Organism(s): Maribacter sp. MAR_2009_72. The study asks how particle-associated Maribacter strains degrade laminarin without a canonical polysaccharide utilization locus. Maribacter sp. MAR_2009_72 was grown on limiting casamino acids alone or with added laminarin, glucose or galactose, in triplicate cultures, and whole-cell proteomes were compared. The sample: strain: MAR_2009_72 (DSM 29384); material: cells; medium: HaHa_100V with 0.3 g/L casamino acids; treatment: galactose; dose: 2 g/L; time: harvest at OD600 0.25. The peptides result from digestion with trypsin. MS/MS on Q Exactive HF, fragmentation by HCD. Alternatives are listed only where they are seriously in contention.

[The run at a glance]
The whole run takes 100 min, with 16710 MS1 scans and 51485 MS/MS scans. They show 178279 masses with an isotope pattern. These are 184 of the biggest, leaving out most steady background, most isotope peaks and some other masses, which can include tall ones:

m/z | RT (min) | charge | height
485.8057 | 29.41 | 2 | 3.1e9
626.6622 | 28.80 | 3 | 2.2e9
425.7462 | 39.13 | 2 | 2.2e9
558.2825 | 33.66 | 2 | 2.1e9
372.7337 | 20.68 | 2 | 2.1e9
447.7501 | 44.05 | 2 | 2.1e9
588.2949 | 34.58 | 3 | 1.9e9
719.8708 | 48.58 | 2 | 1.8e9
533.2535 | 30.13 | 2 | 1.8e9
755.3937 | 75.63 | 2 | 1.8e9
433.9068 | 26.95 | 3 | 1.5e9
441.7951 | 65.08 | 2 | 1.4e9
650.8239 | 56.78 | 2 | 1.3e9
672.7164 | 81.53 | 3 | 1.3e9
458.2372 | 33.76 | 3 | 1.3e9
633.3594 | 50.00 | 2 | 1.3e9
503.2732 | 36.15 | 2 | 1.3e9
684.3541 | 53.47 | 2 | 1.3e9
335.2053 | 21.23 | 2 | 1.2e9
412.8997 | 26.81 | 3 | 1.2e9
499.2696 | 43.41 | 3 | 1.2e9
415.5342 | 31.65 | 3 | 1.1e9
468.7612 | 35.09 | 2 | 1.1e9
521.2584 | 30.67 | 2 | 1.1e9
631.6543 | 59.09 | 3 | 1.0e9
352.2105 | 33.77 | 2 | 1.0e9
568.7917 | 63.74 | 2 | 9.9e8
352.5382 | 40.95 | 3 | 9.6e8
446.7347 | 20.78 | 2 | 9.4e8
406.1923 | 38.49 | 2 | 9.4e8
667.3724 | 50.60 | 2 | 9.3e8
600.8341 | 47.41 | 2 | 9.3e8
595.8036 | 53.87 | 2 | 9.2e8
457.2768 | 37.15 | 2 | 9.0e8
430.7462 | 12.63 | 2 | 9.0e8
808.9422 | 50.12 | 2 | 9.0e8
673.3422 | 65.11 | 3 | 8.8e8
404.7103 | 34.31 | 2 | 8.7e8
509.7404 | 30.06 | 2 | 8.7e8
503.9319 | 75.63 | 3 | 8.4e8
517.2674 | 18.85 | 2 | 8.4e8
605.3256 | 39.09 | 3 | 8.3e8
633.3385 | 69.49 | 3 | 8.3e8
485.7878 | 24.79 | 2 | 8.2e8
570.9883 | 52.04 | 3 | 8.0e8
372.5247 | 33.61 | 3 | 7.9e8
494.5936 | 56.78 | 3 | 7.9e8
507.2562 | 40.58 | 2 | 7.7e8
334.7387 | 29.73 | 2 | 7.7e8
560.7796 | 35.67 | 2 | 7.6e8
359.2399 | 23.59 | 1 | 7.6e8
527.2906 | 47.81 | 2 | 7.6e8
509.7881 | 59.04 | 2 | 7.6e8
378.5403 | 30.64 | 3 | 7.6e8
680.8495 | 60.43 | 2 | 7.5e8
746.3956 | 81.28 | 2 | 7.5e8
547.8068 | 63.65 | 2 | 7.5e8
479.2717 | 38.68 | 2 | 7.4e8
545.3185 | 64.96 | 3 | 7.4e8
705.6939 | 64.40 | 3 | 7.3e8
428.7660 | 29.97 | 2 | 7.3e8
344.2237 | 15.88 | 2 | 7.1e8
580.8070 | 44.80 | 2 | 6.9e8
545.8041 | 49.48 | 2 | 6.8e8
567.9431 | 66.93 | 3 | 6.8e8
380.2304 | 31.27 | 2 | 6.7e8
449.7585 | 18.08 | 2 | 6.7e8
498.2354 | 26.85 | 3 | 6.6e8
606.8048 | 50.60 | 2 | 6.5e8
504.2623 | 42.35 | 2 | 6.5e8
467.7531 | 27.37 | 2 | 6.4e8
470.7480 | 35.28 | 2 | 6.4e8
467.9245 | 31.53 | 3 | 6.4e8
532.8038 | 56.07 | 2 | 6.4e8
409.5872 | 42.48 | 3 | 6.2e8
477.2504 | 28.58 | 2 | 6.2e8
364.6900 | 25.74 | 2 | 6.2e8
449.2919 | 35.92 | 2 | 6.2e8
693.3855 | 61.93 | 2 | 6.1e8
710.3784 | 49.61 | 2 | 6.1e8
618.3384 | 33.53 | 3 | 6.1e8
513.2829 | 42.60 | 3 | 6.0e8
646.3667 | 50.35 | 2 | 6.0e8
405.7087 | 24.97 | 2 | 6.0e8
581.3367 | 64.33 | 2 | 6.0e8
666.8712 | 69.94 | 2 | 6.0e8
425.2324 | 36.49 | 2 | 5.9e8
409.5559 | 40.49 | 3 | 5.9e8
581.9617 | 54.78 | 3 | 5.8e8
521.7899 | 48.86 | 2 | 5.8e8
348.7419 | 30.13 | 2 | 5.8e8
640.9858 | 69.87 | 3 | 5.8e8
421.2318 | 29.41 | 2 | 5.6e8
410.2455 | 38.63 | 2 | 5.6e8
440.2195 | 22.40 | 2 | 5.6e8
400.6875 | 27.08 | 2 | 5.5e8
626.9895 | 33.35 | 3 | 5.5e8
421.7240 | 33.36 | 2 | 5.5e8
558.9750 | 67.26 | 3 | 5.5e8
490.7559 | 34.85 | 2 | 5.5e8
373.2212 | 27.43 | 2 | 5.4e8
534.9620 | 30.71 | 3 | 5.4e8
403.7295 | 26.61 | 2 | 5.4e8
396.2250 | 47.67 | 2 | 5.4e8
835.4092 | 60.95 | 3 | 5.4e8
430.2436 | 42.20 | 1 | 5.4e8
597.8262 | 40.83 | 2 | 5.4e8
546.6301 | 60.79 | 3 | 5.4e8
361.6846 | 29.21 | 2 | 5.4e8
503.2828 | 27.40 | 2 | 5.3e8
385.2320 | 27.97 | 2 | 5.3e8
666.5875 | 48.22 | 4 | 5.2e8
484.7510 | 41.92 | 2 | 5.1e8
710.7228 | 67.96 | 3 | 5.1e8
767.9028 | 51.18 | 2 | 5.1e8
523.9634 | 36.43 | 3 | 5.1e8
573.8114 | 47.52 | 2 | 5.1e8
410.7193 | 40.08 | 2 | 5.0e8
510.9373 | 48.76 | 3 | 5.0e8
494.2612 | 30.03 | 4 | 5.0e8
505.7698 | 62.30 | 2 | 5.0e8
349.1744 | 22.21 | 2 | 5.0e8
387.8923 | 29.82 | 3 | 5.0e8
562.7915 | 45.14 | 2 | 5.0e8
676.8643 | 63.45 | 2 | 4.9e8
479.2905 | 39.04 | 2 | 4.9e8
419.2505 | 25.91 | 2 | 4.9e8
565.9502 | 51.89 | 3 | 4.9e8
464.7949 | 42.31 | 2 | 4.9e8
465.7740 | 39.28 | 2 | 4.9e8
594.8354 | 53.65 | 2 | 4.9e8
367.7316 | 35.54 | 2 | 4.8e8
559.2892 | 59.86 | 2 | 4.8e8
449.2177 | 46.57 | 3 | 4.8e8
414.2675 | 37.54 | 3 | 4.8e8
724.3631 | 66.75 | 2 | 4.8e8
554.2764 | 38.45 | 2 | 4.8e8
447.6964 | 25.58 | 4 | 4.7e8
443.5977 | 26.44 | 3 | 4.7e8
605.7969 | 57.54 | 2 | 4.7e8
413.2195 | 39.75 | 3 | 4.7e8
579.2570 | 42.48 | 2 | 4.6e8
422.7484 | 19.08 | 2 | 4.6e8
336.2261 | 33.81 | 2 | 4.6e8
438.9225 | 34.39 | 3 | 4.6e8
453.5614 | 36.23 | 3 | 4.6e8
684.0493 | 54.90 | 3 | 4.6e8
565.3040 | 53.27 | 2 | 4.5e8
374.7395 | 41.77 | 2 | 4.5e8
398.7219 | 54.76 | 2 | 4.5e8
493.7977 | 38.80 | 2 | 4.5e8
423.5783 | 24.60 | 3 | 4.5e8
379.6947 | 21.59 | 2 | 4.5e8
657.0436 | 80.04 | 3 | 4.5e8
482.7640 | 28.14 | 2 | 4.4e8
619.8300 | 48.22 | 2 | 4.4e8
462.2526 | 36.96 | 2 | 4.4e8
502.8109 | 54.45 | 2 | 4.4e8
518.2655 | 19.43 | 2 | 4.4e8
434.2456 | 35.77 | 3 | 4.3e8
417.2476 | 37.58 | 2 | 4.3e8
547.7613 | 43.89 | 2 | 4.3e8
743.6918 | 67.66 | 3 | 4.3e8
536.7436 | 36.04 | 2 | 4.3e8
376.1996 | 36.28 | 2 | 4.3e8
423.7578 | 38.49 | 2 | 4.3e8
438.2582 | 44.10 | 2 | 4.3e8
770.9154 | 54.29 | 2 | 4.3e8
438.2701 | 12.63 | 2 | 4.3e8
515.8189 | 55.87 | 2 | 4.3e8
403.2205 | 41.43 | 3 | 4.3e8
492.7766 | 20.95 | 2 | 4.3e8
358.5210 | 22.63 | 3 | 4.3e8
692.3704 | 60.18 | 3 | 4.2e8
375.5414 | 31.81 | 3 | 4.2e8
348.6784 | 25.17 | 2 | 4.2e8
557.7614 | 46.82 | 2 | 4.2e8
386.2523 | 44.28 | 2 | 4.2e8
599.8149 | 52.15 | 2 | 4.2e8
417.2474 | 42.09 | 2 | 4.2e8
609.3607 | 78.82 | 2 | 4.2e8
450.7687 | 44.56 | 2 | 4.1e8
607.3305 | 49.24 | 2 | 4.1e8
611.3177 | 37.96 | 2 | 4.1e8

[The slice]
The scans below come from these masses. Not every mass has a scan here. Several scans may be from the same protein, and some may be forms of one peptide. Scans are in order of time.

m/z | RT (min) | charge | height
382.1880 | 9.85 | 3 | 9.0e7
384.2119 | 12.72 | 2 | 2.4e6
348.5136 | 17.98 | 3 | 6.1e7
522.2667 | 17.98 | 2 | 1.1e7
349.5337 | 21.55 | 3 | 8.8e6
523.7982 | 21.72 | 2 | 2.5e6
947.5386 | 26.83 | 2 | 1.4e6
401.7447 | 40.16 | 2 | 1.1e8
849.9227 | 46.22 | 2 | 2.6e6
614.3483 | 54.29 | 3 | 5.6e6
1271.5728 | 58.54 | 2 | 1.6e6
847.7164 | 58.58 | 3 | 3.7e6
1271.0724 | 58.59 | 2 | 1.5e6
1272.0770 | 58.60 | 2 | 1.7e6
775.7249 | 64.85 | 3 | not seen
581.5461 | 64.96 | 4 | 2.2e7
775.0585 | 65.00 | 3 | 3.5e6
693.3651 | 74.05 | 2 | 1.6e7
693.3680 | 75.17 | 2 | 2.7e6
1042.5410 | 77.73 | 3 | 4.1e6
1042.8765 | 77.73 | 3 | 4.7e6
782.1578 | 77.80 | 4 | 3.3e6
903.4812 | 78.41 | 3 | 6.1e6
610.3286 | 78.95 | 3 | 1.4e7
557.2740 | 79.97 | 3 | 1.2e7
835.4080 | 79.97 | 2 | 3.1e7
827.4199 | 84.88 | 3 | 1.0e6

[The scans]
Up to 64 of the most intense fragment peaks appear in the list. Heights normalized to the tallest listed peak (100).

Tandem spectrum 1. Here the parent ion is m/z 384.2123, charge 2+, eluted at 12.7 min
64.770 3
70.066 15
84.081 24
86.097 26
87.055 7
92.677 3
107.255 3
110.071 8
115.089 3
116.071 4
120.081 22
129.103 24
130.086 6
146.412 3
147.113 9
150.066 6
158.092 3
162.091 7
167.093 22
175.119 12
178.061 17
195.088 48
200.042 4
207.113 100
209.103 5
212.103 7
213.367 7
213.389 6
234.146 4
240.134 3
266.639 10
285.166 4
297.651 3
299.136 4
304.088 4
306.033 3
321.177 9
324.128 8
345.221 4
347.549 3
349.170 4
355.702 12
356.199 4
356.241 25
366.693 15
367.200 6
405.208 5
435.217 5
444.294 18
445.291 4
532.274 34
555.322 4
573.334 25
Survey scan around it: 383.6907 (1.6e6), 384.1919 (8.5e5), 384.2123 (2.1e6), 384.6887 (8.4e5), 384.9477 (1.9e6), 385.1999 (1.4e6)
Marked peaks: y1 +R = 175.12, y5 = 573.33, y6^2 +H = 355.70, b2 +GH = 195.09, y1-17 = 158.09, y5-18 = 555.32, a2 = 167.09, immonium L/I = 86.10, immonium H = 110.07
Best match: GHE[Methyl]IAAR (confidence 0.65) / another sequence or form (confidence 0.35)

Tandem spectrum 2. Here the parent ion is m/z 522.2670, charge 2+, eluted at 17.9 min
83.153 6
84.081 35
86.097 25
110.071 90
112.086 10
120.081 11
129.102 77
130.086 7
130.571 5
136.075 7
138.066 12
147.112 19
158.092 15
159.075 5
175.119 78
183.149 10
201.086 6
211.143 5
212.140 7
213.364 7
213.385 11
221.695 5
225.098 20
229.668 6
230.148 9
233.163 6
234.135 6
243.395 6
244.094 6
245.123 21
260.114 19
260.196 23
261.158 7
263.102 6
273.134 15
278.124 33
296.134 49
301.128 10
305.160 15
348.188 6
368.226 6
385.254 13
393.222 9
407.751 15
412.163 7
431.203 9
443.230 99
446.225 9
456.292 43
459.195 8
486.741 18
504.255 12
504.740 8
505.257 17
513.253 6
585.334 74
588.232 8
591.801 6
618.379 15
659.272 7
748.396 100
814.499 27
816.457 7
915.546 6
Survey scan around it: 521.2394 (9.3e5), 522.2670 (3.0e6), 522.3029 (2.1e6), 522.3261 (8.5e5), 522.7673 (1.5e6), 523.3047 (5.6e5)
Marked peaks: y1 +R = 175.12, y3 +PI = 385.25, y4 +A = 456.29, y5 +E = 585.33, y6 +Y = 748.40, y7^2 +H = 443.23, y8^2 +S = 486.74, b2 +AS = 159.08, b3 +H = 296.13, b4 +Y = 459.20, b5 +E = 588.23, b6 +A = 659.27, y1-17 = 158.09, y3-17 = 368.23, b3-18 = 278.12, a4 = 431.20, precursor-18^2 = 513.25, int(PI-28) = 183.15, int(EA) = 201.09, int(PI) = 211.14, int(SH) = 225.10, int(HY-28) = 273.13, int(HY) = 301.13, immonium L/I = 86.10, immonium H = 110.07, immonium R-17 = 112.09, immonium Y = 136.08
Best match: ASHYEAPIR (confidence 0.99)
Source protein: Prokaryotic molybdopterin-containing oxidoreductase family, membrane subunit (SAMN05192540_1744, A0A1H4MTF1, Maribacter dokdonensis)

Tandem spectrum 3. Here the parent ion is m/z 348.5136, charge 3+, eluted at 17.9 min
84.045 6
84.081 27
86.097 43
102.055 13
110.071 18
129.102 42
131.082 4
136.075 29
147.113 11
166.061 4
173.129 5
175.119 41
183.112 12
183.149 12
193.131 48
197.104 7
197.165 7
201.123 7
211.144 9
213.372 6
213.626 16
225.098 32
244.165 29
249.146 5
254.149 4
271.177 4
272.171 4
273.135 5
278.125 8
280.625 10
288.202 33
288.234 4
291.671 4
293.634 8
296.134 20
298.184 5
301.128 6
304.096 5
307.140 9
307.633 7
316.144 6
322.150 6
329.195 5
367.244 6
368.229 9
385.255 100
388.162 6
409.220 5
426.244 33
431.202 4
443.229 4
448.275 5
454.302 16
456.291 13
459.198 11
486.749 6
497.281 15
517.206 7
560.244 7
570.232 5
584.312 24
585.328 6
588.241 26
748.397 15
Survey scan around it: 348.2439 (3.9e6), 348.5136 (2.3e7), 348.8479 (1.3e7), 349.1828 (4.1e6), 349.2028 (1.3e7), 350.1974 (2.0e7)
Same neutral mass as scan 2, at another charge and at about the same time. The peaks in common include that scan's b5, y1, y3, y4, y5, y6, y7^2 and y8^2.
Marked peaks: y1 +R = 175.12, y2 +I = 288.20, y3 +P = 385.26, y3^2 = 193.13, y4 +A = 456.29, y5 +E = 585.33, y6 +Y = 748.40, y7^2 +H = 443.23, y8^2 +S = 486.75, b3 +ASH = 296.13, b4 +Y = 459.20, b5 +E = 588.24, y2-17 = 271.18, y3-18 = 367.24, y3-17 = 368.23, b3-18 = 278.13, b5-18 = 570.23, a2 = 131.08, a4 = 431.20, a5 = 560.24, int(PI-28) = 183.15, int(SH-28) = 197.10, int(PI) = 211.14, int(SH) = 225.10, int(HY-28) = 273.14, int(HY) = 301.13, int(SHY) = 388.16, int(SHYE) = 517.21, immonium E-18 = 84.05, immonium L/I = 86.10, immonium E = 102.06, immonium H = 110.07, immonium Y = 136.08
Best match: ASHYEAPIR (confidence 0.99)
Source protein: Prokaryotic molybdopterin-containing oxidoreductase family, membrane subunit (SAMN05192540_1744, A0A1H4MTF1, Maribacter dokdonensis)

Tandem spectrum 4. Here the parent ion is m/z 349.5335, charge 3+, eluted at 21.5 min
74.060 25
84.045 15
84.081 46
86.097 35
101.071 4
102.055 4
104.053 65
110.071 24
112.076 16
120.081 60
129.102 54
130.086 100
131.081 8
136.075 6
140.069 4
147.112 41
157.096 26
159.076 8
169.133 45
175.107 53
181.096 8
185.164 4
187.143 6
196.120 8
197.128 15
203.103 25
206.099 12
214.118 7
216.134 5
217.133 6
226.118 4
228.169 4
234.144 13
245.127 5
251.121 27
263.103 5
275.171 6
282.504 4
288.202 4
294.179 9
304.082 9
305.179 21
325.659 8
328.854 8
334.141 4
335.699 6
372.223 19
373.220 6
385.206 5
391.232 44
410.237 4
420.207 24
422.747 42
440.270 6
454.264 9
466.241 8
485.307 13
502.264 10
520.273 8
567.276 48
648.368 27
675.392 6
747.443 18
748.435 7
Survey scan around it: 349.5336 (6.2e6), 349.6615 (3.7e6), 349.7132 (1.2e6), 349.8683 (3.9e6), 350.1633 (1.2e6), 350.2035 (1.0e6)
Marked peaks: y1 +K = 147.11, y1^2 = 74.06, y2 +F = 294.18, y3 +P = 391.23, y3^2 = 196.12, y4 +E = 520.27, y5 +K = 648.37, y6 +V = 747.44, y7^2 +P = 422.75, b2 +TT = 203.10, y1-18 = 129.10, y1-17 = 130.09, y3-18 = 373.22, y4-18 = 502.26, a2 = 175.11, int(PV-28) = 169.13, int(PV) = 197.13, int(PF-28) = 217.13, int(VK) = 228.17, int(PF) = 245.13, int(PVKE) = 454.26, immonium E-18 = 84.05, immonium K-17 = 84.08, immonium E = 102.06, immonium F = 120.08
Best match: TTPVKEPFK (confidence 0.99)

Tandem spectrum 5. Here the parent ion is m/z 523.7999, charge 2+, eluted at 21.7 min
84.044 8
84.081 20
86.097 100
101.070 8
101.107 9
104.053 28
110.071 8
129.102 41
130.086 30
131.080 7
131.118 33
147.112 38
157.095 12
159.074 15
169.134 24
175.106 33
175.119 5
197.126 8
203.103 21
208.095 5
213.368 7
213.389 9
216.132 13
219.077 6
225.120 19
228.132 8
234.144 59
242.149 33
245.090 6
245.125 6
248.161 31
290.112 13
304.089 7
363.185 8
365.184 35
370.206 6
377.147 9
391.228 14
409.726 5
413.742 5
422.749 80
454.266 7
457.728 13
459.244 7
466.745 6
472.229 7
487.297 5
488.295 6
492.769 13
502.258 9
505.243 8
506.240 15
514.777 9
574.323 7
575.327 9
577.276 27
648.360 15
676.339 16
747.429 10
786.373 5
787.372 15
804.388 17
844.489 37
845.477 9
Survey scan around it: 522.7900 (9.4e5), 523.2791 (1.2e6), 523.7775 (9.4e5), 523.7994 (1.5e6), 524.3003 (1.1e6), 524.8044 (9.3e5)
The same neutral mass as scan 4, in a different charge state and at about the same time. Recurring here: scan 4's b2, y1, y3, y5, y6 and y7^2.
Marked peaks: y1 +K = 147.11, y3 +PF = 391.23, y5 +KE = 648.36, y6 +V = 747.43, y7 +P = 844.49, y7^2 = 422.75, b2 +TT = 203.10, y1-18 = 129.10, y1-17 = 130.09, y4-18 = 502.26, y7-18^2 = 413.74, a2 = 175.11, int(PVKE) = 454.27, immonium E-18 = 84.04, immonium K-17 = 84.08, immonium K = 101.11
Best match: TTPVKEPFK (confidence 0.98)

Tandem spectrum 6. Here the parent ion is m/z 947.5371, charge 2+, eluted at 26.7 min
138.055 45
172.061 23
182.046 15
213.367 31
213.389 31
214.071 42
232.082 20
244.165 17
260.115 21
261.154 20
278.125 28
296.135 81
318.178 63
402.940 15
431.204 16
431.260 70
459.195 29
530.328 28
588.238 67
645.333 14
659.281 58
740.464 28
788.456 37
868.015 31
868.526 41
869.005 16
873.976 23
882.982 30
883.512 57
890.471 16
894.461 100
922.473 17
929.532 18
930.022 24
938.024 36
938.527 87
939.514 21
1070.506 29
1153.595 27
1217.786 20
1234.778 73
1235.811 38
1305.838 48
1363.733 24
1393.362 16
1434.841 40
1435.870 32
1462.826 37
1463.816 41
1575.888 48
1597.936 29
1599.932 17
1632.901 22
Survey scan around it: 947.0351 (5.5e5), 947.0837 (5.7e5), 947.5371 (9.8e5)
Marked peaks: y2 +NK = 261.15, y3 +G = 318.18, y4 +I = 431.26, y5 +V = 530.33, y7 +PL = 740.46, y11 = 1234.78, y12 +A = 1305.84, y14 +YE = 1597.94, y15^2 +H = 868.02, b3 +ASH = 296.14, b4 +Y = 459.20, b5 +E = 588.24, b6 +A = 659.28, b10 = 1153.60, b12 +PL = 1363.73, b13 +V = 1462.83, b14 +I = 1575.89, b14^2 = 788.46, b15 +G = 1632.90, b16^2 +N = 873.98, y11-17 = 1217.79, b3-18 = 278.13, a4 = 431.20, precursor-18^2 = 938.02, precursor-17^2 = 938.53, b13 iso1 = 1463.82
Best match: ASHYEAPIRKPLVIGNK picked at isotope +1 (confidence 0.90)

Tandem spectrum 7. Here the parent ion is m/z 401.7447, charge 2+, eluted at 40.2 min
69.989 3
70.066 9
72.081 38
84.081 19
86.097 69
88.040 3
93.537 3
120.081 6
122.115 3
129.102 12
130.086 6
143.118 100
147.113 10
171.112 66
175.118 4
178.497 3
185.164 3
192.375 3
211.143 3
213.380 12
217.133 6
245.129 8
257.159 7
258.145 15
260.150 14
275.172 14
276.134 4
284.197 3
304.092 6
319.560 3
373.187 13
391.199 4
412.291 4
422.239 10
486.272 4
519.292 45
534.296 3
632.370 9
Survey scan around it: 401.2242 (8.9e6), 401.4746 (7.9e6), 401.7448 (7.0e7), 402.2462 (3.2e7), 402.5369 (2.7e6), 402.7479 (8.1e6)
Marked peaks: y1 +K = 147.11, y2 +Q = 275.17, y3 +F = 422.24, y4 +P = 519.29, y4^2 = 260.15, y5 +L = 632.37, b2 +AV = 171.11, b3 +L = 284.20, y1-18 = 129.10, y1-17 = 130.09, y2-18 = 257.16, y2-17 = 258.15, a2 = 143.12, int(LP) = 211.14, int(PF-28) = 217.13, int(PF) = 245.13, int(FQ) = 276.13, int(PFQ) = 373.19, int(LPFQ) = 486.27, immonium P = 70.07, immonium V = 72.08, immonium K-17 = 84.08, immonium L/I = 86.10, immonium F = 120.08
Best match: AVLPFQK (confidence 0.80) / another sequence or form (confidence 0.20)
Source protein: Prokaryotic molybdopterin-containing oxidoreductase family, membrane subunit (SAMN05192540_1744, A0A1H4MTF1, Maribacter dokdonensis), if the peptide is right

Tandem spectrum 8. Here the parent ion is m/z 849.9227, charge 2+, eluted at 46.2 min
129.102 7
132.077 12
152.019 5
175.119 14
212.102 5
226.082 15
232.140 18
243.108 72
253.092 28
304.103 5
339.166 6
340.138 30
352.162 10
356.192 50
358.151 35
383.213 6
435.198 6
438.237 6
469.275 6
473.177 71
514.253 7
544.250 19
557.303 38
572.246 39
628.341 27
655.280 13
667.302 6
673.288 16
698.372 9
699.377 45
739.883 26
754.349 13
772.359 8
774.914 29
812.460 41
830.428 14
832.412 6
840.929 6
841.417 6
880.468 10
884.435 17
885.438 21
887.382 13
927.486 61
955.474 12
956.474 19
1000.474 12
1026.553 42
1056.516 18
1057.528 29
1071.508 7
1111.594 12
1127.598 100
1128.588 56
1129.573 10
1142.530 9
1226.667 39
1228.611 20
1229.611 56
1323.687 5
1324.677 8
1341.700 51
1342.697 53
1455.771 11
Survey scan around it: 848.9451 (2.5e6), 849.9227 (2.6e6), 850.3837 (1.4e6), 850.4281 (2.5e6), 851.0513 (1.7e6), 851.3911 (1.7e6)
Marked peaks: y1 +R = 175.12, y2 +G = 232.14, y5 +PVE = 557.30, y6 +A = 628.34, y7 +A = 699.38, y8 +I = 812.46, y9 +D = 927.49, y10 +V = 1026.55, y11 +T = 1127.60, y12 +V = 1226.67, y13 +D = 1341.70, y14^2 +H = 739.88, b3 +GYH = 358.15, b4 +D = 473.18, b5 +V = 572.25, b6 +T = 673.29, b7 +V = 772.36, b8 +D = 887.38, b9 +I = 1000.47, b10 +A = 1071.51, b11 +A = 1142.53, y13-18 = 1323.69, y13-17 = 1324.68, b3-18 = 340.14, b6-18 = 655.28, b7-18 = 754.35, b8-18^2 = 435.20, a5 = 544.25, precursor-18^2 = 840.93, precursor-17^2 = 841.42, int(HD) = 253.09, int(HDV) = 352.16, y13 iso1 = 1342.70
Best match: GYHDVTVDIAAPVEGR (confidence 0.99)
Source protein: Prokaryotic molybdopterin-containing oxidoreductase family, membrane subunit (SAMN05192540_1744, A0A1H4MTF1, Maribacter dokdonensis)
Apparently also in the isolation window: NQLLTATAGEAIMAHR (2+), giving b2 = 243.11, b3 = 356.19, y3 = 383.21, b4 = 469.28, y4 = 514.25, y6 = 698.37, y8 = 884.44, y9 = 955.47, y10 = 1056.52, y12 = 1228.61

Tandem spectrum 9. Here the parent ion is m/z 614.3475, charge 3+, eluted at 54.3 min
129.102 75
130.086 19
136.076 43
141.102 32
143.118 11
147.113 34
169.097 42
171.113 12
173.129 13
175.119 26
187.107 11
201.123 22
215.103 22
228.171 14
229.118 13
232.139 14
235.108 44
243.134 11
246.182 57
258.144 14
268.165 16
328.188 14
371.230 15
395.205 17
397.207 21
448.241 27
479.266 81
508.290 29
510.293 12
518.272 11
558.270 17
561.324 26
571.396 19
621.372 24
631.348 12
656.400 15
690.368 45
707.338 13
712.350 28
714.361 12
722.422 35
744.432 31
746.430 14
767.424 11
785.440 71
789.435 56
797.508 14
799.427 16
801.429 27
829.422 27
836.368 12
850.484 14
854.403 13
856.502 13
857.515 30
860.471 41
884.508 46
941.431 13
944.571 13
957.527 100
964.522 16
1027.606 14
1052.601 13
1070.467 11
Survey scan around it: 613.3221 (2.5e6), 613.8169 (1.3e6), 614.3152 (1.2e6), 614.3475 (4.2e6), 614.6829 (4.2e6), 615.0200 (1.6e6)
Marked peaks: y1 +K = 147.11, y2 +V = 246.18, y4 +SD = 448.24, y5 +I = 561.32, y6 +E = 690.37, y7 +V = 789.44, y8 +A = 860.47, y9 +P = 957.53, y9^2 = 479.27, b2 +VK = 228.17, b6 = 656.40, b7 +E = 785.44, b8 +V = 884.51, b10 +PA = 1052.60, y1-18 = 129.10, y1-17 = 130.09, b7-18 = 767.42, int(PA-28) = 141.10, int(AV-28) = 143.12, int(PA) = 169.10, int(AV) = 171.11, int(IS-28) = 173.13, int(VS) = 187.11, int(IS) = 201.12, int(DV) = 215.10, int(EV) = 229.12, int(EL) = 243.13, int(VPA) = 268.17, int(EVPA) = 397.21, int(PAVEI) = 510.29
Best match: VKVSELEVPAVEISDVK (confidence 0.99)

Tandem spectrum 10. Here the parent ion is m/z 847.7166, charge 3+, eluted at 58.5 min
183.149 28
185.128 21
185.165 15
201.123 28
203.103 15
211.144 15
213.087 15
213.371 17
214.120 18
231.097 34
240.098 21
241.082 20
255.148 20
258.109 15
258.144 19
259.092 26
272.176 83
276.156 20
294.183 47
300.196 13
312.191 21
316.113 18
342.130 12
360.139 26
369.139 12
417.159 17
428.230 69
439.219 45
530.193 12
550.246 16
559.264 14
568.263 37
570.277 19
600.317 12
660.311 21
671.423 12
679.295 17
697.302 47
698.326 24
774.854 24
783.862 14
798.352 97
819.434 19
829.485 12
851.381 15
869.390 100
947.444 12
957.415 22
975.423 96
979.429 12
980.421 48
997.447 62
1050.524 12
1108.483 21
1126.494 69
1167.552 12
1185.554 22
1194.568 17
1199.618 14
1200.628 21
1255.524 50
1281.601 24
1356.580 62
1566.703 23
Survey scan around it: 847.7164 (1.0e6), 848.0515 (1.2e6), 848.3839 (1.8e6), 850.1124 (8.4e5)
Marked peaks: y2 +EK = 276.16, y3 +Y = 439.22, y4 +E = 568.26, y5 +E = 697.30, y6 +T = 798.35, y7 +A = 869.39, y8 +Q = 997.45, y9 +E = 1126.49, y10 +E = 1255.52, y11 +T = 1356.58, y13 +PL = 1566.70, y13^2 = 783.86, b3 +WIQ = 428.23, b4 +M = 559.26, b5 +T = 660.31, b8 +GEE = 975.42, b10 +PL = 1185.55, y2-18 = 258.14, y4-18 = 550.25, y5-18 = 679.30, y7-18 = 851.38, y8-18 = 979.43, y8-17 = 980.42, y9-18 = 1108.48, y13-18^2 = 774.85, b8-18 = 957.42, b10-18 = 1167.55, a2 = 272.18, int(PL-28) = 183.15, int(TE-28) = 203.10, int(PL) = 211.14, int(TE-18) = 213.09, int(TE) = 231.10, int(EQ-18) = 240.10, int(EE-18) = 241.08, int(EQ) = 258.11, int(EE) = 259.09, int(PLT-18) = 294.18, int(PLT) = 312.19, int(GEE) = 316.11, int(TEE-18) = 342.13, int(TEE) = 360.14, int(TGEE) = 417.16, int(PLTEE) = 570.28
Best match: WIQMTGEEPLTEEQATEEYEK (confidence 0.99)

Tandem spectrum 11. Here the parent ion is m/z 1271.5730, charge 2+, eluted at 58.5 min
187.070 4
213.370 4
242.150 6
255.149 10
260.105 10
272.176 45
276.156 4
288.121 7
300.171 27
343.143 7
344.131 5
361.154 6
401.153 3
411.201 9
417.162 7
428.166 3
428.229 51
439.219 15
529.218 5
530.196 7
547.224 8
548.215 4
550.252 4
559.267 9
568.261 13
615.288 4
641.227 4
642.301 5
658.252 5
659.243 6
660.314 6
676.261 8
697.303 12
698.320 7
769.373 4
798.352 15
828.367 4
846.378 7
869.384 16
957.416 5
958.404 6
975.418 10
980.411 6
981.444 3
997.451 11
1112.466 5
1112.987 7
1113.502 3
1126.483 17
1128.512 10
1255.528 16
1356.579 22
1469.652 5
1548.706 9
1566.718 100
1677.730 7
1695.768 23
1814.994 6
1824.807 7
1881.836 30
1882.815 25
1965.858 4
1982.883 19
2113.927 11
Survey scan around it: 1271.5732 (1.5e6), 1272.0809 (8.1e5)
Marked peaks: y2 +EK = 276.16, y3 +Y = 439.22, y4 +E = 568.26, y5 +E = 697.30, y6 +T = 798.35, y7 +A = 869.38, y8 +Q = 997.45, y9 +E = 1126.48, y10 +E = 1255.53, y11 +T = 1356.58, y12 +L = 1469.65, y13 +P = 1566.72, y14 +E = 1695.77, y15 +E = 1824.81, y16 +G = 1881.84, y17 +T = 1982.88, y18 +M = 2113.93, b2 +WI = 300.17, b3 +Q = 428.23, b4 +M = 559.27, b5 +T = 660.31, b7 +GE = 846.38, b8 +E = 975.42, y4-18 = 550.25, y8-17 = 980.41, y13-18 = 1548.71, y14-18 = 1677.73, y17-17 = 1965.86, y19-18^2 = 1112.47, y19-17^2 = 1112.99, b3-17 = 411.20, b5-18 = 642.30, b7-18 = 828.37, b8-18 = 957.42, b8-17 = 958.40, a2 = 272.18, int(GE) = 187.07, int(IQ) = 242.15, int(QM) = 260.11, int(TGE) = 288.12, int(QMT-18) = 343.14, int(QMT) = 361.15, int(TGEE) = 417.16
Best match: WIQMTGEEPLTEEQATEEYEK picked at isotope +1 (confidence 0.99)

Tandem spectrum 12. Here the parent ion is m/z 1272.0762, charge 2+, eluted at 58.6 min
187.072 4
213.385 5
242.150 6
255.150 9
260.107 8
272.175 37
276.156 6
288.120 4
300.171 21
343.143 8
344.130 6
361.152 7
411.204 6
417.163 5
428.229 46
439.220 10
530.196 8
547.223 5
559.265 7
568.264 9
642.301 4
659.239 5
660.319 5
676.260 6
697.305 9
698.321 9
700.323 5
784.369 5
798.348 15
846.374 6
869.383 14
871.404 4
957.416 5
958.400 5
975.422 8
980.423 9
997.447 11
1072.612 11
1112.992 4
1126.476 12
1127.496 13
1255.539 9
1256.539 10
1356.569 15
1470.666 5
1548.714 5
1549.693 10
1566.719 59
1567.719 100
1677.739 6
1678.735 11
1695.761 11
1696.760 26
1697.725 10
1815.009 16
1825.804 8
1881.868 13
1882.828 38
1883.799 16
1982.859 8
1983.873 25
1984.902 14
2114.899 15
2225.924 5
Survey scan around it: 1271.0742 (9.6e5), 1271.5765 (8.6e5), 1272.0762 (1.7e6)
Marked peaks: y2 +EK = 276.16, y3 +Y = 439.22, y4 +E = 568.26, y5 +E = 697.31, y6 +T = 798.35, y7 +A = 869.38, y8 +Q = 997.45, y9 +E = 1126.48, y10 +E = 1255.54, y11 +T = 1356.57, y13 +PL = 1566.72, y14 +E = 1695.76, y17 +TGE = 1982.86, b2 +WI = 300.17, b3 +Q = 428.23, b4 +M = 559.27, b5 +T = 660.32, b7 +GE = 846.37, b8 +E = 975.42, y8-17 = 980.42, y13-18 = 1548.71, y13-17 = 1549.69, y14-18 = 1677.74, y14-17 = 1678.74, y19-17^2 = 1112.99, b3-17 = 411.20, b5-18 = 642.30, b6-17 = 700.32, b8-18 = 957.42, b8-17 = 958.40, a2 = 272.18, int(GE) = 187.07, int(IQ) = 242.15, int(QM) = 260.11, int(TGE) = 288.12, int(QMT-18) = 343.14, int(QMT) = 361.15, int(TGEE) = 417.16, y10 iso1 = 1256.54, y13 iso1 = 1567.72, y14 iso1 = 1696.76, y17 iso1 = 1983.87
Best match: WIQMTGEEPLTEEQATEEYEK picked at isotope +2 (confidence 0.99)

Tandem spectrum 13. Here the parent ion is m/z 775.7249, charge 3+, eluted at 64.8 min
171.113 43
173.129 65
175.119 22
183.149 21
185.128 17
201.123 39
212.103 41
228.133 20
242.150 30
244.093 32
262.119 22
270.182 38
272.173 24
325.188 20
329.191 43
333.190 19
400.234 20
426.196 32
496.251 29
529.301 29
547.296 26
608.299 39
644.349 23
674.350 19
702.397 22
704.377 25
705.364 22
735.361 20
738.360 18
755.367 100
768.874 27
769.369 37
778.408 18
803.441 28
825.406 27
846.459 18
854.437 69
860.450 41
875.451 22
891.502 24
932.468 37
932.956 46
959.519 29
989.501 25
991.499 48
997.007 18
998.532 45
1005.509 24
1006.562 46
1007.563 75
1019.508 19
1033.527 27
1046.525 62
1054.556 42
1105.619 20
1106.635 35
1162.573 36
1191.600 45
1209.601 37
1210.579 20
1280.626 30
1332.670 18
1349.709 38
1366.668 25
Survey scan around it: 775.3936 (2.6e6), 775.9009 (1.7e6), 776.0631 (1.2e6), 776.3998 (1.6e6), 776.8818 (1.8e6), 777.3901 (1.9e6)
Marked peaks: y1 +R = 175.12, y6 = 608.30, y7 +F = 755.37, y8 +V = 854.44, y9 +H = 991.50, y9^2 = 496.25, y14^2 = 768.87, y15^2 +I = 825.41, b2 +IS = 201.12, b6 = 674.35, b12 = 1332.67, b13^2 +H = 735.36, a2 = 173.13, y14^2 iso1 = 769.37
Best match: ISMKDVISTDELHVFTSGTSR picked at isotope +2 (confidence 0.90)

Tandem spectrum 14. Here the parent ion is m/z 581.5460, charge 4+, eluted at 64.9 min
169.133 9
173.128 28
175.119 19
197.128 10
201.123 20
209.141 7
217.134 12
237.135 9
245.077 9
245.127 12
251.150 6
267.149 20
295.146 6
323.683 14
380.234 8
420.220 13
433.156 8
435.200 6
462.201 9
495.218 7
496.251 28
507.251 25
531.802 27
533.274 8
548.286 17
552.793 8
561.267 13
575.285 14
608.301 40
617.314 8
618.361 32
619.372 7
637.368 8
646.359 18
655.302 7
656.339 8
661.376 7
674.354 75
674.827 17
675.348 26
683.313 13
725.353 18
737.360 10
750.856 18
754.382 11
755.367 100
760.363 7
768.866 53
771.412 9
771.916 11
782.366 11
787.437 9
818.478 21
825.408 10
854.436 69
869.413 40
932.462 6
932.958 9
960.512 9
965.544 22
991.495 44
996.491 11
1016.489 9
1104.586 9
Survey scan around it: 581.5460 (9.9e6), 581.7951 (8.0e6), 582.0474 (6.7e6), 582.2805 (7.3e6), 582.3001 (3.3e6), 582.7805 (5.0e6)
Marked peaks: y1 +R = 175.12, y4 +GTS = 420.22, y5 +S = 507.25, y6 +T = 608.30, y7 +F = 755.37, y8 +V = 854.44, y9 +H = 991.50, y9^2 = 496.25, y10 +L = 1104.59, y10^2 = 552.79, y11^2 +E = 617.31, y12^2 +D = 674.83, y13^2 +T = 725.35, y14^2 +S = 768.87, y15^2 +I = 825.41, y17^2 +DV = 932.46, y20^3 +SMK = 737.36, b2 +IS = 201.12, b5 +MKD = 575.29, b6 +V = 674.35, b7 +I = 787.44, y2-17 = 245.13, b6-18 = 656.34, a2 = 173.13, a6 = 646.36, int(HV-28) = 209.14, int(HV) = 237.14, int(DE) = 245.08, int(LH) = 251.15, int(STDE) = 433.16, int(SMKD) = 462.20, int(DELH) = 495.22, y17^2 iso1 = 932.96
Best match: ISMKDVISTDELHVFTSGTSR (confidence 0.99)

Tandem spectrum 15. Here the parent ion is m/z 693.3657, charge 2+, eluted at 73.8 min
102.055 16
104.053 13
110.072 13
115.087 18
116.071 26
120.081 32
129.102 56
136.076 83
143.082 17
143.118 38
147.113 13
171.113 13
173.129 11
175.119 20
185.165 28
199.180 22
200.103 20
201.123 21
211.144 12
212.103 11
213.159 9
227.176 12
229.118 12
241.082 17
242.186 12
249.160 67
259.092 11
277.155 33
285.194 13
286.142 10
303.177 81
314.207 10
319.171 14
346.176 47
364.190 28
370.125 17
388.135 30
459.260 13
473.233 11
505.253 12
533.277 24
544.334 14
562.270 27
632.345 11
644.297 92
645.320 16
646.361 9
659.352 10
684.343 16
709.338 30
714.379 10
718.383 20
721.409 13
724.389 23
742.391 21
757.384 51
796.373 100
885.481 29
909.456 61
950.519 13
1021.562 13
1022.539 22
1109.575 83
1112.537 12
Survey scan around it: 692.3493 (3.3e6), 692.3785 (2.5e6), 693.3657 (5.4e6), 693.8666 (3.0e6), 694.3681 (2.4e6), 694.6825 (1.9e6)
Marked peaks: y1 +R = 175.12, y3 +SG = 319.17, y4 +W = 505.25, y5 +G = 562.27, y6 +F = 709.34, y7 +S = 796.37, y8 +L = 909.46, y9 +L = 1022.54, y10 +S = 1109.58, b2 +IY = 277.16, b3 +S = 364.19, b3-18 = 346.18, b4-18 = 459.26, a2 = 249.16, int(SL-28) = 173.13, int(LL-28) = 199.18, int(SL) = 201.12, int(LL) = 227.18, int(SLL) = 314.21, immonium F = 120.08, immonium Y = 136.08
Best match: IYSLLSFGWSGR (confidence 0.99)
Source protein: Prokaryotic molybdopterin-containing oxidoreductase family, membrane subunit (SAMN05192540_1744, A0A1H4MTF1, Maribacter dokdonensis)

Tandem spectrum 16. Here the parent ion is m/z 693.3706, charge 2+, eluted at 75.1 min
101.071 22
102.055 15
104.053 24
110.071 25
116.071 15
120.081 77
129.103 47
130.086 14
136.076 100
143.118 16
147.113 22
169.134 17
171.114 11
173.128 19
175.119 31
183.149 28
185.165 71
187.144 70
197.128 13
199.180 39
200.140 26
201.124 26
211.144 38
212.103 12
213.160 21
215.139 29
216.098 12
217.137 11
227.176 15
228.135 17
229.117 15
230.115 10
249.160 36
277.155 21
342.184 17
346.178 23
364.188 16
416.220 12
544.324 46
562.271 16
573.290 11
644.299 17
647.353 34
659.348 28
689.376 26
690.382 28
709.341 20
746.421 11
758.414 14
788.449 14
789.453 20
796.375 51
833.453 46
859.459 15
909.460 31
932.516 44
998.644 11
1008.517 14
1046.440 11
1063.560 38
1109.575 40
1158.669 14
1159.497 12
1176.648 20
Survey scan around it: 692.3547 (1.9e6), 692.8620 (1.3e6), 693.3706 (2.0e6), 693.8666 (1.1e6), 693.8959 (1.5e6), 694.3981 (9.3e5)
Same precursor as scan 15. The peaks in common include scan 15's b2, b3, y1, y5, y6, y7, y8 and y10.
Marked peaks: y1 +R = 175.12, y5 = 562.27, y6 +F = 709.34, y7 +S = 796.38, y8 +L = 909.46, y10 +SL = 1109.58, b2 +IY = 277.16, b3 +S = 364.19, b3-18 = 346.18, a2 = 249.16, immonium F = 120.08, immonium Y = 136.08
Best match: IYSLLSFGWSGR (confidence 0.90)
Source protein: Prokaryotic molybdopterin-containing oxidoreductase family, membrane subunit (SAMN05192540_1744, A0A1H4MTF1, Maribacter dokdonensis)
Apparently also in the isolation window: LPLMVSVPFIDR (2+), giving b2 = 211.14, y5 = 647.35, y6 = 746.42, y7 = 833.45, y8 = 932.52, y9 = 1063.56, y10 = 1176.65

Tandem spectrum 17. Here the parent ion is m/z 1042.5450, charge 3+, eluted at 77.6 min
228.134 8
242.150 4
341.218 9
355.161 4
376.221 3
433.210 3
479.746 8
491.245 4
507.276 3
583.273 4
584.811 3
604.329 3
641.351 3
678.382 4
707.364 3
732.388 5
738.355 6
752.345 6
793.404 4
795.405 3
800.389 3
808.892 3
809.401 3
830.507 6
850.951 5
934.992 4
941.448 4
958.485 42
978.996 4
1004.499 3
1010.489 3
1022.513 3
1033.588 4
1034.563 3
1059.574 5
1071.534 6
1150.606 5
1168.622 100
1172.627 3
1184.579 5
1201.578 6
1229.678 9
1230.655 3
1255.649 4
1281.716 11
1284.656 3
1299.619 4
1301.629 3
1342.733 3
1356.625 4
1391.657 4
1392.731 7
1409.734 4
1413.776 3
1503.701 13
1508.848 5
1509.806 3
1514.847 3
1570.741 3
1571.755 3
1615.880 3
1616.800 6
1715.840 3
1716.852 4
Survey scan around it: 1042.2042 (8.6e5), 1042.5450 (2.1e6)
Marked peaks: y3 +TQK = 376.22, y4 +D = 491.25, y5 +I = 604.33, y6 +Q = 732.39, y8 +PE = 958.49, y8^2 = 479.75, y10 +PL = 1168.62, y10^2 = 584.81, y11 +L = 1281.72, y11^2 = 641.35, y13 +VQ = 1508.85, b10 = 1184.58, b11 +D = 1299.62, b12 +G = 1356.63, b13 +F = 1503.70, b13^2 = 752.35, b14 +I = 1616.80, b14^2 = 808.89, b15 +V = 1715.84, b17^2 +QL = 979.00, y8-17 = 941.45, y10-18 = 1150.61, y12-17 = 1392.73, b14-17^2 = 800.39, int(LN) = 228.13, int(QL) = 242.15, int(IVQ) = 341.22, int(PEQ) = 355.16, int(IDGF) = 433.21, int(PEQID) = 583.27, int(PLPEQI) = 678.38, b15 iso1 = 1716.85
Best match: IKELNEDDNIDGFIVQLPLPEQIDTQK picked at isotope +1 (confidence 0.99)

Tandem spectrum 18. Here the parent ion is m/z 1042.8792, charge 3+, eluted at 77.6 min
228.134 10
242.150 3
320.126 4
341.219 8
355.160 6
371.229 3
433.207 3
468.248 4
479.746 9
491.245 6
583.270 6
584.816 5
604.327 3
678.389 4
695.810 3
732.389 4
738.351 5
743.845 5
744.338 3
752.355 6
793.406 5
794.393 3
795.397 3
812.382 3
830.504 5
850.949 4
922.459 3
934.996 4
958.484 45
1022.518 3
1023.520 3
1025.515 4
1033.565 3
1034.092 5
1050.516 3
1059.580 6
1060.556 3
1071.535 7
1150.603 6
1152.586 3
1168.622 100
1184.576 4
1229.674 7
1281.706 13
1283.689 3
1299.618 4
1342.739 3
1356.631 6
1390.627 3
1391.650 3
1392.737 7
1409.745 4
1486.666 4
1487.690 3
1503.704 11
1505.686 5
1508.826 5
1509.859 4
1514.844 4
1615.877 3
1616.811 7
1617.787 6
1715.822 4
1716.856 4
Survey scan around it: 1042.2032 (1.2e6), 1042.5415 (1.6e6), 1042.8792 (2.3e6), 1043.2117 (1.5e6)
Marked peaks: y4 = 491.25, y5 +I = 604.33, y6 +Q = 732.39, y8 +PE = 958.48, y8^2 = 479.75, y10 +PL = 1168.62, y10^2 = 584.82, y11 +L = 1281.71, y12 +Q = 1409.75, y13 +V = 1508.83, b3 +IKE = 371.23, b10 = 1184.58, b11 +D = 1299.62, b12 +G = 1356.63, b13 +F = 1503.70, b13^2 = 752.36, b16^2 +IVQ = 922.46, y10-18 = 1150.60, y12-17 = 1392.74, b13-17 = 1486.67, b13-17^2 = 743.85, int(LN) = 228.13, int(QL) = 242.15, int(DGF) = 320.13, int(IVQ) = 341.22, int(PEQ) = 355.16, int(IDGF) = 433.21, int(LPEQ) = 468.25, int(PEQID) = 583.27
Best match: IKELNEDDNIDGFIVQLPLPEQIDTQK picked at isotope +2 (confidence 0.99)

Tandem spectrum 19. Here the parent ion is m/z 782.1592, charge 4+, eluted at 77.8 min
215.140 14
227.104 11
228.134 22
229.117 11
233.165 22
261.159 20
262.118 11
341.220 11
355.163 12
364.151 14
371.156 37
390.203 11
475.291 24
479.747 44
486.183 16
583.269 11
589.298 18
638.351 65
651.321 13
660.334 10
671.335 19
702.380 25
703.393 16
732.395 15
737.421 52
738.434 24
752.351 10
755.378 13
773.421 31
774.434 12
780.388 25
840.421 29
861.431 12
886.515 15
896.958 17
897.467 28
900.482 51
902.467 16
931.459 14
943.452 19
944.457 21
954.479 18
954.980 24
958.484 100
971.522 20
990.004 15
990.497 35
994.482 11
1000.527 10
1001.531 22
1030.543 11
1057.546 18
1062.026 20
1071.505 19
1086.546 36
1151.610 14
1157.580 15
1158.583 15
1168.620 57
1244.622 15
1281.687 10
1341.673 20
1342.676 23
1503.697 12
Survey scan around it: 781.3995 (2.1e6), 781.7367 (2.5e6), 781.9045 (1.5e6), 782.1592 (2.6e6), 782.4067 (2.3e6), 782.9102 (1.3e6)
Marked peaks: y6 = 732.40, y7 +E = 861.43, y8 +P = 958.48, y8^2 = 479.75, y10 +PL = 1168.62, b9 = 1071.51, b13 = 1503.70, b13^2 = 752.35, int(IVQ) = 341.22, int(PEQ) = 355.16, int(PEQID) = 583.27
Best match: IKELNEDDNIDGFIVQLPLPEQIDTQK picked at isotope +1 (confidence 0.90)

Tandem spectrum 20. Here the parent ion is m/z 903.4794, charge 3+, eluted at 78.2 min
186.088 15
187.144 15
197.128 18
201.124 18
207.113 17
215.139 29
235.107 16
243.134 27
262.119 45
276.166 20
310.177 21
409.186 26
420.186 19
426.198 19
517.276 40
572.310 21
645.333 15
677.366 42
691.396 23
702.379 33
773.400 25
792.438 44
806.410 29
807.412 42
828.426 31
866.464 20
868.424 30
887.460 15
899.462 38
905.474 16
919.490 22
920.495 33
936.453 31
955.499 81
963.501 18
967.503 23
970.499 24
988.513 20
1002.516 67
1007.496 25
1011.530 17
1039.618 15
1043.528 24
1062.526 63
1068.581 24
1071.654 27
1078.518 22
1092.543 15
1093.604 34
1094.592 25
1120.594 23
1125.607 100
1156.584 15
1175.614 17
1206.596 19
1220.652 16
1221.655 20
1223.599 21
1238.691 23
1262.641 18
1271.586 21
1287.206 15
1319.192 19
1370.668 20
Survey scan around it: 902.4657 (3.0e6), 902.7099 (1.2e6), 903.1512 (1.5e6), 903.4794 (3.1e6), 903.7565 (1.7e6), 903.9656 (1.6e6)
Marked peaks: y6 = 691.40, y7 +T = 792.44, y8 +Y = 955.50, y9 +I = 1068.58, y10 +G = 1125.61, y11 +I = 1238.69, b10 = 1011.53, y11-17 = 1221.66
Best match: VKGIGPQMEATLNEIGIYTFAQVAR picked at isotope +2 (confidence 0.45) / VKGIGPQMEATLN[Deamidated]EIGIYTFAQVAR picked at isotope +1 (confidence 0.40)
The extra dalton could be deamidation or an isotope peak.
Source protein: Prokaryotic molybdopterin-containing oxidoreductase family, membrane subunit (SAMN05192540_1744, A0A1H4MTF1, Maribacter dokdonensis)

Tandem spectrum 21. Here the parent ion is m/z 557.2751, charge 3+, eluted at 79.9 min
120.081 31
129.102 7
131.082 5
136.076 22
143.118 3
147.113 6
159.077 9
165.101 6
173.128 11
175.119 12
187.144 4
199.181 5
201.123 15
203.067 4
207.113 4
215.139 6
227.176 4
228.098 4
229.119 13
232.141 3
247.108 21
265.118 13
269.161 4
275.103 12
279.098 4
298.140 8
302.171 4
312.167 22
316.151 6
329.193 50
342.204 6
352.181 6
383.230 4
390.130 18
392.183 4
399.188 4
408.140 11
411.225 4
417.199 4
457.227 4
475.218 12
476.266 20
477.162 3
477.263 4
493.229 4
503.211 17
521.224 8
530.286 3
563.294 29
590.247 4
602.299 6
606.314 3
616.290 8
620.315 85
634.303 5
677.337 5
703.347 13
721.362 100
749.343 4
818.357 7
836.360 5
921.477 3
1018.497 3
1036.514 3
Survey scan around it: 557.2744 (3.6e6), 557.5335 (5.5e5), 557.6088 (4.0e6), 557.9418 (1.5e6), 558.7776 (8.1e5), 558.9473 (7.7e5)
Marked peaks: y1 +R = 175.12, y2 +G = 232.14, y3 +P = 329.19, y3^2 = 165.10, y4 +F = 476.27, y5 +S = 563.29, y6 +G = 620.32, y7 +T = 721.36, y9 +SI = 921.48, y10 +D = 1036.51, b3 +EYD = 408.14, b4 +L = 521.22, b5 +L = 634.30, b6 +D = 749.34, b7 +S = 836.36, y3-17 = 312.17, y6-18 = 602.30, y7-18 = 703.35, y7-18^2 = 352.18, y10-18 = 1018.50, b2-18 = 275.10, b3-18 = 390.13, b4-18 = 503.21, b5-18 = 616.29, b7-18 = 818.36, a2 = 265.12, a4 = 493.23, a5 = 606.31, int(TG-28) = 131.08, int(TG) = 159.08, int(SI-28) = 173.13, int(IT-28) = 187.14, int(LL-28) = 199.18, int(SI) = 201.12, int(DS) = 203.07, int(IT) = 215.14, int(LL) = 227.18, int(DL) = 229.12, int(YD) = 279.10, int(LDS-18) = 298.14, int(SIT) = 302.17, int(LDS) = 316.15, int(DLL) = 342.20, int(YDL) = 392.18, int(DSIT) = 417.20, int(DLLD) = 457.23, immonium F = 120.08, immonium Y = 136.08
Best match: EYDLLDSITGSFPGR (confidence 0.99)
Source protein: Prokaryotic molybdopterin-containing oxidoreductase family, membrane subunit (SAMN05192540_1744, A0A1H4MTF1, Maribacter dokdonensis)

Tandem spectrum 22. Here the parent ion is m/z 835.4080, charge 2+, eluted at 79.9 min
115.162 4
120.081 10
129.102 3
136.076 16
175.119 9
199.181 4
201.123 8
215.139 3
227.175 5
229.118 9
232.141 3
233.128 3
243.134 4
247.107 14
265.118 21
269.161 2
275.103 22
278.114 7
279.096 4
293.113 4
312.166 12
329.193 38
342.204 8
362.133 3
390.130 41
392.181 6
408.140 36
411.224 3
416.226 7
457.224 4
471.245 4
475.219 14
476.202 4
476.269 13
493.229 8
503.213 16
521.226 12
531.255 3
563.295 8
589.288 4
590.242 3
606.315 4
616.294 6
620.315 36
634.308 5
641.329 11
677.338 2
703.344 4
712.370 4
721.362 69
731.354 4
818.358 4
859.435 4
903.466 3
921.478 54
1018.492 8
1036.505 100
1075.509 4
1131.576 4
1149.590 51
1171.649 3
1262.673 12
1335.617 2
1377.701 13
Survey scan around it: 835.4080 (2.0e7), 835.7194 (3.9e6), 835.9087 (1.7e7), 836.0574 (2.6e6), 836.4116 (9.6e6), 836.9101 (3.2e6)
The same neutral mass as scan 21, at another charge and at about the same time. Shared peaks include that scan's y1, y2, y3, y5, y6, y7, y9 and y10.
Marked peaks: y1 +R = 175.12, y2 +G = 232.14, y3 +P = 329.19, y5 +SF = 563.30, y6 +G = 620.32, y7 +T = 721.36, y9 +SI = 921.48, y10 +D = 1036.51, y11 +L = 1149.59, y12 +L = 1262.67, y13 +D = 1377.70, b2 +EY = 293.11, b3 +D = 408.14, b4 +L = 521.23, b5 +L = 634.31, y3-17 = 312.17, y9-18 = 903.47, y10-18 = 1018.49, y11-18 = 1131.58, b2-18 = 275.10, b3-18 = 390.13, b4-18 = 503.21, b5-18 = 616.29, b7-18 = 818.36, a2 = 265.12, a4 = 493.23, a5 = 606.32, int(LL-28) = 199.18, int(SI) = 201.12, int(IT) = 215.14, int(LL) = 227.18, int(DL) = 229.12, int(YD) = 279.10, int(DLL) = 342.20, int(YDL) = 392.18, immonium F = 120.08, immonium Y = 136.08
Best match: EYDLLDSITGSFPGR (confidence 0.99)
Source protein: Prokaryotic molybdopterin-containing oxidoreductase family, membrane subunit (SAMN05192540_1744, A0A1H4MTF1, Maribacter dokdonensis)

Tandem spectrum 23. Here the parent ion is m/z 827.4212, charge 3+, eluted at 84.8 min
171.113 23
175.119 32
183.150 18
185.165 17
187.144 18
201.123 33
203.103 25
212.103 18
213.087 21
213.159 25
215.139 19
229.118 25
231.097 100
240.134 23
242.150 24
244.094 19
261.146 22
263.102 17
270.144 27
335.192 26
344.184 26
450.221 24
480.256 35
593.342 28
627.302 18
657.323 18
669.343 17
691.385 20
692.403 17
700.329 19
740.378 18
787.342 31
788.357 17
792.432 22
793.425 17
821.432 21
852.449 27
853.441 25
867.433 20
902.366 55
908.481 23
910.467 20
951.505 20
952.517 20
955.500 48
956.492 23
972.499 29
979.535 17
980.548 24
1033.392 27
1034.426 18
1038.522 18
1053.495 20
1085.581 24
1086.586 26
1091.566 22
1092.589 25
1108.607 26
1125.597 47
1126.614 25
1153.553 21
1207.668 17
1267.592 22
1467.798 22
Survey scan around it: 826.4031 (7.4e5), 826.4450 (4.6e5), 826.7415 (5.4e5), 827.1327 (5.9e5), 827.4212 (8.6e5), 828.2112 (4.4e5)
Marked peaks: y1 +R = 175.12, y6 = 691.39, y7 +T = 792.43, y8 +Y = 955.50, y10 +GI = 1125.60, b2 +GI = 171.11, precursor-18^3 = 821.43
Best match: GIGPQMEATLN[Deamidated]EIGIYTFAQVAR (confidence 0.70) / GIGPQ[Deamidated]MEATLNEIGIYTFAQVAR (confidence 0.10) / GIGPQMEATLNEIGIYTFAQVAR picked at isotope +1 (confidence 0.05)
The extra dalton could be deamidation or an isotope peak.
Source protein: Prokaryotic molybdopterin-containing oxidoreductase family, membrane subunit (SAMN05192540_1744, A0A1H4MTF1, Maribacter dokdonensis)

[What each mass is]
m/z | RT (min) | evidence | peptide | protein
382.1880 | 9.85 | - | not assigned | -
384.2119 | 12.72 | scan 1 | GHE[Methyl]IAAR (uncertain) | -
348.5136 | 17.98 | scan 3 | ASHYEAPIR | Prokaryotic molybdopterin-containing oxidoreductase family, membrane subunit (A0A1H4MTF1)
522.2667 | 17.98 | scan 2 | ASHYEAPIR | Prokaryotic molybdopterin-containing oxidoreductase family, membrane subunit (A0A1H4MTF1)
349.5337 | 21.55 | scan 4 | TTPVKEPFK | -
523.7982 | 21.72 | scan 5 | TTPVKEPFK | -
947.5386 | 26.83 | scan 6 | ASHYEAPIRKPLVIGNK picked at isotope +1 | -
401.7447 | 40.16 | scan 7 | AVLPFQK (uncertain) | Prokaryotic molybdopterin-containing oxidoreductase family, membrane subunit (A0A1H4MTF1), if the peptide is right
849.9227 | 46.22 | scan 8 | GYHDVTVDIAAPVEGR | Prokaryotic molybdopterin-containing oxidoreductase family, membrane subunit (A0A1H4MTF1)
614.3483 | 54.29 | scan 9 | VKVSELEVPAVEISDVK | -
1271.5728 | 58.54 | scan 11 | WIQMTGEEPLTEEQATEEYEK picked at isotope +1 | -
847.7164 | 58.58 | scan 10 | WIQMTGEEPLTEEQATEEYEK | -
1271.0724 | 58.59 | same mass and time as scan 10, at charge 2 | WIQMTGEEPLTEEQATEEYEK | -
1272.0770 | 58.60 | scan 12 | WIQMTGEEPLTEEQATEEYEK picked at isotope +2 | -
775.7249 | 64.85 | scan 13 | ISMKDVISTDELHVFTSGTSR picked at isotope +2 | -
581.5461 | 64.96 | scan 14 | ISMKDVISTDELHVFTSGTSR | -
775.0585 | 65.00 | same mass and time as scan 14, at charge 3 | ISMKDVISTDELHVFTSGTSR | -
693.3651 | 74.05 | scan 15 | IYSLLSFGWSGR | Prokaryotic molybdopterin-containing oxidoreductase family, membrane subunit (A0A1H4MTF1)
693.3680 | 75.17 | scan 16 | IYSLLSFGWSGR | Prokaryotic molybdopterin-containing oxidoreductase family, membrane subunit (A0A1H4MTF1)
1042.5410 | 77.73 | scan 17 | IKELNEDDNIDGFIVQLPLPEQIDTQK picked at isotope +1 | -
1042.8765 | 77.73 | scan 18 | IKELNEDDNIDGFIVQLPLPEQIDTQK picked at isotope +2 | -
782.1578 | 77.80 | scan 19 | IKELNEDDNIDGFIVQLPLPEQIDTQK picked at isotope +1 | -
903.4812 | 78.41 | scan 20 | VKGIGPQMEATLNEIGIYTFAQVAR picked at isotope +2 (uncertain) | Prokaryotic molybdopterin-containing oxidoreductase family, membrane subunit (A0A1H4MTF1)
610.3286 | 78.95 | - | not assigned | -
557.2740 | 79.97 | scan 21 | EYDLLDSITGSFPGR | Prokaryotic molybdopterin-containing oxidoreductase family, membrane subunit (A0A1H4MTF1)
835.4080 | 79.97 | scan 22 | EYDLLDSITGSFPGR | Prokaryotic molybdopterin-containing oxidoreductase family, membrane subunit (A0A1H4MTF1)
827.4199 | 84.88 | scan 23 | GIGPQMEATLN[Deamidated]EIGIYTFAQVAR (uncertain) | Prokaryotic molybdopterin-containing oxidoreductase family, membrane subunit (A0A1H4MTF1)

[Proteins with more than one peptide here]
- Scans 2, 3, 8, 15, 16, 20, 21, 22 and 23: 6 peptides of Prokaryotic molybdopterin-containing oxidoreductase family, membrane subunit (SAMN05192540_1744, A0A1H4MTF1, Maribacter dokdonensis). These scans cover residues 2-10, 19-34, 202-213, 520-544 and 549-563 of its 581 residues. Scan 7 may belong here too.